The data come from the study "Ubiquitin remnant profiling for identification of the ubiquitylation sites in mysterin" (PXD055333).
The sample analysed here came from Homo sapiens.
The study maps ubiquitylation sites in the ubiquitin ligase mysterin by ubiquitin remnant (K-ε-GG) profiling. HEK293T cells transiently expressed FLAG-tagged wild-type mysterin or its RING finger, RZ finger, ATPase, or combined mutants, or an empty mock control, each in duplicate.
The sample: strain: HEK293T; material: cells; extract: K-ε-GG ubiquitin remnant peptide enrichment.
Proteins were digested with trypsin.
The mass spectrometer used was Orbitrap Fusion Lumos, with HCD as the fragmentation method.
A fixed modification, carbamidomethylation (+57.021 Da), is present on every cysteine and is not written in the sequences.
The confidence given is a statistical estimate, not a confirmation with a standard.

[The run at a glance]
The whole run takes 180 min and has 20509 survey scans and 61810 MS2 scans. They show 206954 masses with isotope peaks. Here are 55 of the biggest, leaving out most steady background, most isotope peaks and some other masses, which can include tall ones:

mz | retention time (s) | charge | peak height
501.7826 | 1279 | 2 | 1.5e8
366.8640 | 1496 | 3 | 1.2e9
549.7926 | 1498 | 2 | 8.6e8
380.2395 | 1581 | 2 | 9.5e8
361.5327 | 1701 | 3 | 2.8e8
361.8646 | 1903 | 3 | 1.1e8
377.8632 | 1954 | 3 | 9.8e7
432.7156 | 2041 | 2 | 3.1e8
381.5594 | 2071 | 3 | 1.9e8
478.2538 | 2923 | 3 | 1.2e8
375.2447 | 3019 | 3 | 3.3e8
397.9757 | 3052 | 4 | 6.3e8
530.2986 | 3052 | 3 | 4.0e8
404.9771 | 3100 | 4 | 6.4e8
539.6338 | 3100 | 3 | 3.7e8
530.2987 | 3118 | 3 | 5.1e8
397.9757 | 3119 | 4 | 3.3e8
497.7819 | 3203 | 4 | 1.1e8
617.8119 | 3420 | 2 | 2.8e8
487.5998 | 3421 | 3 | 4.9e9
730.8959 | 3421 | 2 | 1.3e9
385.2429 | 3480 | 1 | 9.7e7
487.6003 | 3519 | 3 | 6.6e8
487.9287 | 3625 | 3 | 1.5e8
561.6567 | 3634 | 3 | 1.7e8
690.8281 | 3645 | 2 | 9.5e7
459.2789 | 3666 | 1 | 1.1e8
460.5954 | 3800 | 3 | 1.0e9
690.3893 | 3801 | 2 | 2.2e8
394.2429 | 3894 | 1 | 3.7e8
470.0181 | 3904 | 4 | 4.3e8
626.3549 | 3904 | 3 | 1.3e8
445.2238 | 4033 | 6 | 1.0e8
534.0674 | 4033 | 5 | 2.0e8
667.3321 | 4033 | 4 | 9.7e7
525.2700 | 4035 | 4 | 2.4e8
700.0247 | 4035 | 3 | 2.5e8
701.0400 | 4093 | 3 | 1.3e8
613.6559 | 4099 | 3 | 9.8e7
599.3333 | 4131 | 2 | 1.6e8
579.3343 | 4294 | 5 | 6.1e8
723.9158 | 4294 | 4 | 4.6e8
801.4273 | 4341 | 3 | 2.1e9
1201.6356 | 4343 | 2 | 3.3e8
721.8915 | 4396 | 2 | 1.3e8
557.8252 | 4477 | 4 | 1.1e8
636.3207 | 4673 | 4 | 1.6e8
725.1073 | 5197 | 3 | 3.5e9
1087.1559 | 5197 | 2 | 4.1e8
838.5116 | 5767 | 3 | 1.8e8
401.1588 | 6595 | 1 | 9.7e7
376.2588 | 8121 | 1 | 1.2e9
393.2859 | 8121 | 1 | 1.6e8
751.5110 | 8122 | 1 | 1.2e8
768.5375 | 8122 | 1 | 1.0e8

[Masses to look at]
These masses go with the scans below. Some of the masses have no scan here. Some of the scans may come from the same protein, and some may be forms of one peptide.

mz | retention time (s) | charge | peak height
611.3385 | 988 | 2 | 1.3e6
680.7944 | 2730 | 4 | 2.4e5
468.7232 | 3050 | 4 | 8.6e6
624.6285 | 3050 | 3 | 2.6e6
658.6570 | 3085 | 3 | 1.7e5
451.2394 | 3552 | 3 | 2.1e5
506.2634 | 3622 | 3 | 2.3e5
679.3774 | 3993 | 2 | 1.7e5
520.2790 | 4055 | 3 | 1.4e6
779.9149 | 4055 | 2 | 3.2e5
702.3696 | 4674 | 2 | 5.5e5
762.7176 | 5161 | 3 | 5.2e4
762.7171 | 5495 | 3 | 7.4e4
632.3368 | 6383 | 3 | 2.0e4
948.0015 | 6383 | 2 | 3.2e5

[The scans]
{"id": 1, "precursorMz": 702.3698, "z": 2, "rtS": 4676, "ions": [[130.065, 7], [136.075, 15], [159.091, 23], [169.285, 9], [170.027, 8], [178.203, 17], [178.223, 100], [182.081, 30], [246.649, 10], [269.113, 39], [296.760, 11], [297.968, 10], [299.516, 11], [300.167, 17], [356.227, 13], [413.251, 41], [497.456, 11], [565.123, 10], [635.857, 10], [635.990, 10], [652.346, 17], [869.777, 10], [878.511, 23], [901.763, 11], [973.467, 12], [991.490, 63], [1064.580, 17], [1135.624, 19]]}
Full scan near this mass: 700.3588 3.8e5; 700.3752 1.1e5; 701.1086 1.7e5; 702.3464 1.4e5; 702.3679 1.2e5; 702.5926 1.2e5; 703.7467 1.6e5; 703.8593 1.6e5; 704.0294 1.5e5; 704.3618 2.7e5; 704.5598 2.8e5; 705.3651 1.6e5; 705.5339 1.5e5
Suggested sequence: GK[GG]LPGPTLWASY
Confidence: very strong
Annotation: 136.075 imm Y, 159.091 imm W, 182.081 y1, 269.113 y2, 300.167 b2, 356.227 int. K[GG]L, 413.251 b3, 652.346 int. PGPTLW, 878.511 b8, 973.467 y9-H2O, 991.490 y9, 1064.580 b9, 1135.624 b10

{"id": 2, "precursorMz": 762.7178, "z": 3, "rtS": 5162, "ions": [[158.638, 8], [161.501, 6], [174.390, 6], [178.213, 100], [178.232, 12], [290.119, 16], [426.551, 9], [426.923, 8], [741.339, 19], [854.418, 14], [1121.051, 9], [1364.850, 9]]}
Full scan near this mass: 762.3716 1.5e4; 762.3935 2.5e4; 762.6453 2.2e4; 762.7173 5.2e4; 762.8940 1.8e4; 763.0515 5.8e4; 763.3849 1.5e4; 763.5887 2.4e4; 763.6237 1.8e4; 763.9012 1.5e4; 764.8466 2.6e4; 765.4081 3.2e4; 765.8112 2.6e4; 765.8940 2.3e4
Suggested sequence: MGTLFGELNK[GG]NLINM[Oxidation]GFTR
Confidence: weak
Annotation: 290.119 b3, 741.339 y6, 854.418 y7

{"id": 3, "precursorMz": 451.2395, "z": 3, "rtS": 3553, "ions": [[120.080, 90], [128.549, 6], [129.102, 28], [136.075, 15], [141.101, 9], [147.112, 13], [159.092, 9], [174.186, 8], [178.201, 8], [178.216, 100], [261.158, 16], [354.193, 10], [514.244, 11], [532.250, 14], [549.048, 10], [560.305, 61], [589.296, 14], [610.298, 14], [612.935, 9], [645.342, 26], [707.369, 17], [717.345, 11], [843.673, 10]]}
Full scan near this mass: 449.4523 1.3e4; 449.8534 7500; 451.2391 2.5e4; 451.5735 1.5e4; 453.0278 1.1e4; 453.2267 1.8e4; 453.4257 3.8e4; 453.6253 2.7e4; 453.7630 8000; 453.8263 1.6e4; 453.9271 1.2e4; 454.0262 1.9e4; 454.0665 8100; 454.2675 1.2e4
Suggested sequence: K[GG]MGTLFGELNK
Confidence: very strong
Annotation: 120.080 imm F, 129.102 y1-H2O, 147.112 y1, 261.158 y2, 354.193 y6²⁺, 514.244 b4-H2O, 532.250 b4, 560.305 y5, 645.342 b5, 707.369 y6

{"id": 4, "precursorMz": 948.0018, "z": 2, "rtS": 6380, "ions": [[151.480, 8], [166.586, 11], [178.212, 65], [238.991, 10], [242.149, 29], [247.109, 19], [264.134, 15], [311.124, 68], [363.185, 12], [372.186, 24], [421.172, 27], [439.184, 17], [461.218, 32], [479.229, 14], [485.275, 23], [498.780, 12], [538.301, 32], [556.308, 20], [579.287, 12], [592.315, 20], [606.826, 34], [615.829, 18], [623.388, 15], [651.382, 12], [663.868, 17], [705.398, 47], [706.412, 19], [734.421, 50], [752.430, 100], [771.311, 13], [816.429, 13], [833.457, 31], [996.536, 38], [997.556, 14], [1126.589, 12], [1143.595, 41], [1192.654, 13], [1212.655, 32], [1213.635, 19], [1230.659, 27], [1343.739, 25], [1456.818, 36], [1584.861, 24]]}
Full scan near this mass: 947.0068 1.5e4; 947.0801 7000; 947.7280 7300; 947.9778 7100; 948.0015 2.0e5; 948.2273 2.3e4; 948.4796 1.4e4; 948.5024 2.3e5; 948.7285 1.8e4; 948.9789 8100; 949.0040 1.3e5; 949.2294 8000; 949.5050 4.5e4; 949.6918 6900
Suggested sequence: EK[GG]LAPVPFFSLLQYE
Confidence: very strong
Annotation: 242.149 int. LQ, 311.124 y2, 372.186 b2, 421.172 y3-H2O, 439.184 y3, 479.229 int. PFFS, 485.275 b3, 498.780 b8²⁺, 538.301 b4-H2O, 556.308 b4, 592.315 int. PFFSL, 606.826 b10-H2O²⁺, 615.829 b10²⁺, 663.868 b11-NH3²⁺, 705.398 int. PFFSLL, 734.421 b6-H2O, 752.430 b6, 996.536 b8, 1126.589 b9-NH3, 1143.595 y9, 1212.655 b10-H2O, 1213.635 b10-NH3, 1230.659 b10, 1343.739 b11, 1456.818 b12, 1584.861 b13

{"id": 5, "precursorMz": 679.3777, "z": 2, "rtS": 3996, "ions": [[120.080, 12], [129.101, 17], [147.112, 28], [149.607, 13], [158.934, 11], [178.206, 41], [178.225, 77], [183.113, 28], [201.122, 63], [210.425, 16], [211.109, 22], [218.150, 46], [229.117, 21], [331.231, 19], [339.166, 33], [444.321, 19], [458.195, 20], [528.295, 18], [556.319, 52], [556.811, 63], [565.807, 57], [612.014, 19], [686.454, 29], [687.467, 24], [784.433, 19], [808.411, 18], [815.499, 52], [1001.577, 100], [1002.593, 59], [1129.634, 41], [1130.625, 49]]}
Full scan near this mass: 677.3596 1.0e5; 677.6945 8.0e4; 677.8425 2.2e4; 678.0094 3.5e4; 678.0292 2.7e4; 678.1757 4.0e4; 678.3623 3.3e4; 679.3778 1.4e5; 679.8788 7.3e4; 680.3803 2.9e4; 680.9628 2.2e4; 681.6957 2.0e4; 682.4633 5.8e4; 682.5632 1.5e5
Suggested sequence: EVQWEK[GG]LIAK
Confidence: very strong
Annotation: 129.101 y1-H2O, 147.112 y1, 201.122 a2, 211.109 b2-H2O, 218.150 y2, 229.117 b2, 331.231 y3, 339.166 b3-H2O, 444.321 y4, 556.319 y8-H2O²⁺, 556.811 y8-NH3²⁺, 686.454 y5, 815.499 y6, 1001.577 y7, 1129.634 y8

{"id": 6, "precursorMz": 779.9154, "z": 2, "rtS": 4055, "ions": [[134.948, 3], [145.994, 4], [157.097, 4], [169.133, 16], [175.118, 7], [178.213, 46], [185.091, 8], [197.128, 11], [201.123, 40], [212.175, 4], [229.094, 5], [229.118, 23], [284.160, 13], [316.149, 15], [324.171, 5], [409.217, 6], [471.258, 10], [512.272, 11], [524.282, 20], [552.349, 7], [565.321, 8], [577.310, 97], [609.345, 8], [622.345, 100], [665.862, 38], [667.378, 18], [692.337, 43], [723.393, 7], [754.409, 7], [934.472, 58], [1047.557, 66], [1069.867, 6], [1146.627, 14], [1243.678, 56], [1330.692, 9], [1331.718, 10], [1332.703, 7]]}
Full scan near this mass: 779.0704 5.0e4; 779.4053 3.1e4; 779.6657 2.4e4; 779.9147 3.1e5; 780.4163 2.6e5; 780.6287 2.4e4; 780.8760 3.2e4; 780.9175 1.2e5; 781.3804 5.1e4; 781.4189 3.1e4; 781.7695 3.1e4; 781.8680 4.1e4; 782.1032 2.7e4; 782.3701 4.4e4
Suggested sequence: DISPVLK[GG]DPASFR
Confidence: very strong
Annotation: 157.097 int. SP-CO, 169.133 int. PV-CO, 175.118 y1, 185.091 int. SP, 197.128 int. PV, 201.123 a2, 229.118 b2, 284.160 int. SPV, 316.149 b3, 409.217 y3, 471.258 int. LK[GG]D, 512.272 b5, 524.282 y8²⁺, 552.349 int. PVLK[GG], 577.310 y5, 622.345 y10²⁺, 665.862 y11²⁺, 667.378 int. PVLK[GG]D, 692.337 y6, 934.472 y7, 1047.557 y8, 1146.627 y9, 1243.678 y10, 1330.692 y11

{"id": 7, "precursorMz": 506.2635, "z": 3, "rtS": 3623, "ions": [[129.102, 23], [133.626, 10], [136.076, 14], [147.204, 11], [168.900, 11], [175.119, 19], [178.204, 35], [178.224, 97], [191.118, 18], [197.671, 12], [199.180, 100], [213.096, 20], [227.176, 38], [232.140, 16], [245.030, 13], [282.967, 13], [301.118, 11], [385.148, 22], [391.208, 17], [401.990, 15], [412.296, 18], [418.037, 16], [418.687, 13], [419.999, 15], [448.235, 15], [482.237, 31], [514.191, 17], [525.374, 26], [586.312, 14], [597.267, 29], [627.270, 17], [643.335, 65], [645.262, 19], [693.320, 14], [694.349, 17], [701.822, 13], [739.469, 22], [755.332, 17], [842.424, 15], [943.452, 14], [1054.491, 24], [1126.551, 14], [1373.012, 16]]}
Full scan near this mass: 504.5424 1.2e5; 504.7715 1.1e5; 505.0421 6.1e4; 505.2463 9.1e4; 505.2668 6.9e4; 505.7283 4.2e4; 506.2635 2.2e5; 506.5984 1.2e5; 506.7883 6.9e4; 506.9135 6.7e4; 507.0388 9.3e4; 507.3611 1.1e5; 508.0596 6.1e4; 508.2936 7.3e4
Suggested sequence: none found

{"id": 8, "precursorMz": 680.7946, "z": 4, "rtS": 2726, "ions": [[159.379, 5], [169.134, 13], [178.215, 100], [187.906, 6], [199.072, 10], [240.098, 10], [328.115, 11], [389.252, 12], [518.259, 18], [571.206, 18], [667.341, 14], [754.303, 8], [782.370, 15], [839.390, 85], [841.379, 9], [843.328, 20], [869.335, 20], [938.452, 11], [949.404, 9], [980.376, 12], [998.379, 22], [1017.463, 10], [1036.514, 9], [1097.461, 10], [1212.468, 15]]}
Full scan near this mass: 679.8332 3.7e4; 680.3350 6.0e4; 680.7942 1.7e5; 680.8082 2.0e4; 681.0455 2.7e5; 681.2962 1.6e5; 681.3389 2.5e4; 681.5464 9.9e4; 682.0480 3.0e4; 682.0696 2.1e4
Suggested sequence: ESEQDVEDSQNHTGEPVGDDYK[GG]K
Confidence: strong
Annotation: 199.072 b2-H2O, 328.115 b3-H2O, 389.252 y2, 518.259 y8²⁺, 571.206 b5-H2O, 667.341 y4, 782.370 y5, 839.390 y6, 843.328 b15²⁺, 938.452 y7

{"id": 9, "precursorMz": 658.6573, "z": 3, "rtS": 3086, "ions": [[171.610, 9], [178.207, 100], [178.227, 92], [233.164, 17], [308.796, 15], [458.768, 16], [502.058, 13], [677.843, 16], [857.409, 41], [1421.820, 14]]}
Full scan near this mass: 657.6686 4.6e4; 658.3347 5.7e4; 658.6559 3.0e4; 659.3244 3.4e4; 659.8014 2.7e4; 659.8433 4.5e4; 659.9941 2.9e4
Suggested sequence: LFEETGHEDPITK[GG]TSR
Confidence: weak
Annotation: 233.164 a2, 458.768 y7²⁺, 677.843 y11²⁺, 857.409 y14²⁺

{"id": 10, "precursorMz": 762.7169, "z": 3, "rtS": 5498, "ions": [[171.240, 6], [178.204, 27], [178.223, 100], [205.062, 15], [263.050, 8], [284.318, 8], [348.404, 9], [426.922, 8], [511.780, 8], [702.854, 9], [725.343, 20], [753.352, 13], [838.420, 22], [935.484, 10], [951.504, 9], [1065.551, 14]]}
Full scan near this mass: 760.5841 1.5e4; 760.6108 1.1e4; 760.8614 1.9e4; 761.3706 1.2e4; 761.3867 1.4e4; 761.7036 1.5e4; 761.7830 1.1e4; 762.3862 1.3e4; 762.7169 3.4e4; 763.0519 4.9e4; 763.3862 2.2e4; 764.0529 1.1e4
Suggested sequence: M[Oxidation]GTLFGELNK[GG]NLINMGFTR
Confidence: strong
Annotation: 205.062 b2, 702.854 y11-NH3²⁺, 725.343 y6, 838.420 y7, 951.504 y8, 1065.551 y9

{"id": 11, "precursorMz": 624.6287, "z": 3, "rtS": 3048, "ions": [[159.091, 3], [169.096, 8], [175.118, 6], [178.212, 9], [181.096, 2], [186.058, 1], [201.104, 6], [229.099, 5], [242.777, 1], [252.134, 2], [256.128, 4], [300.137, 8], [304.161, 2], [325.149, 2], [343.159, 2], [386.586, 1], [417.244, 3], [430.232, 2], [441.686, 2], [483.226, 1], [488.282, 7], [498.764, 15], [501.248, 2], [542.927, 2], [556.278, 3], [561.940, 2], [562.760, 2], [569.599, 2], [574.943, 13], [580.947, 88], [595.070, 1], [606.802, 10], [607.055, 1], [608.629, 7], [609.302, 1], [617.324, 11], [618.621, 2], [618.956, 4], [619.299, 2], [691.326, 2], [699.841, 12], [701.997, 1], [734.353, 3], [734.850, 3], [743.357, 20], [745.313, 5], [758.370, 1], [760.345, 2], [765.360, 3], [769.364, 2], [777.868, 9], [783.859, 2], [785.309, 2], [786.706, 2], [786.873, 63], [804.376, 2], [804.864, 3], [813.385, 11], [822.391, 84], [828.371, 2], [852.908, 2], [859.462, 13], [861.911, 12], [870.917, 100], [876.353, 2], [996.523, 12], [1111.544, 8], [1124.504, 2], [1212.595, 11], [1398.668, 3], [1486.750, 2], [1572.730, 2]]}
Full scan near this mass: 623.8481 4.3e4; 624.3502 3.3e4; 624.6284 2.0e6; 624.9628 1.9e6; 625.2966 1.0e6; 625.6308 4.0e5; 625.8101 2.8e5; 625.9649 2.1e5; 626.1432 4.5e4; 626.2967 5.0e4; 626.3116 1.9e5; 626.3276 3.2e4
Suggested sequence: MPASSWTDHK[GG]EALER
Confidence: very strong
Annotation: 159.091 imm W, 169.096 int. PA, 175.118 y1, 201.104 a2, 229.099 b2, 256.128 int. PAS, 300.137 b3, 304.161 y2, 343.159 int. PASS, 417.244 y3, 430.232 y6²⁺, 488.282 y4, 498.764 y7²⁺, 556.278 y8²⁺, 580.947 y14³⁺, 606.802 y9²⁺, 617.324 y5, 618.621 p-H2O³⁺, 618.956 p-NH3³⁺, 691.326 y10-NH3²⁺, 699.841 y10²⁺, 734.353 y11-H2O²⁺, 734.850 y11-NH3²⁺, 743.357 y11²⁺, 777.868 y12-H2O²⁺, 786.873 y12²⁺, 813.385 y13-H2O²⁺, 822.391 y13²⁺, 859.462 y6, 861.911 y14-H2O²⁺, 870.917 y14²⁺, 876.353 b8, 996.523 y7, 1111.544 y8, 1212.595 y9, 1398.668 y10, 1572.730 y12

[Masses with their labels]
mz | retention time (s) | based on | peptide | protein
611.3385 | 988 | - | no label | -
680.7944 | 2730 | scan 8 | ESEQDVEDSQNHTGEPVGDDYK[GG]K | FAM241A
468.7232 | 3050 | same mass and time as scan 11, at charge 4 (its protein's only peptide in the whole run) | MPASSWTDHK[GG]EALER | CTXN1 (rests on one peptide)
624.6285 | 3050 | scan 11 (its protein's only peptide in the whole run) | MPASSWTDHK[GG]EALER | CTXN1 (rests on one peptide)
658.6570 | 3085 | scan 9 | LFEETGHEDPITK[GG]TSR (uncertain) | PREPL, if the peptide is right
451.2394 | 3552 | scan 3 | K[GG]MGTLFGELNK | FAM241A
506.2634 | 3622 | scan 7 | no label | -
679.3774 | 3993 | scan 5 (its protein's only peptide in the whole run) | EVQWEK[GG]LIAK | FOCAD (rests on one peptide)
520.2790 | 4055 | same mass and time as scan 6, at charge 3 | DISPVLK[GG]DPASFR | APRT
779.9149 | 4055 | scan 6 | DISPVLK[GG]DPASFR | APRT
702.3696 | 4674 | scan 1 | GK[GG]LPGPTLWASY | APRT
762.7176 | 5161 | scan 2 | MGTLFGELNK[GG]NLINM[Oxidation]GFTR (uncertain) | FAM241A, if the peptide is right
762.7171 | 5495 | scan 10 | M[Oxidation]GTLFGELNK[GG]NLINMGFTR | FAM241A
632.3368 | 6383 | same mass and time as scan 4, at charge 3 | EK[GG]LAPVPFFSLLQYE | APRT
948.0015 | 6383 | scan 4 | EK[GG]LAPVPFFSLLQYE | APRT

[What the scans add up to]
- Scans 1, 4 and 6: 3 peptides of Adenine phosphoribosyltransferase (APRT, P07741). These scans cover residues 28-40, 90-101 and 166-180 of its 180 residues.
- Scans 3, 8 and 10: 3 peptides of Uncharacterized protein FAM241A (FAM241A, Q8N8J7). These scans cover residues 48-89 of its 132 residues. Scan 2 may belong here too.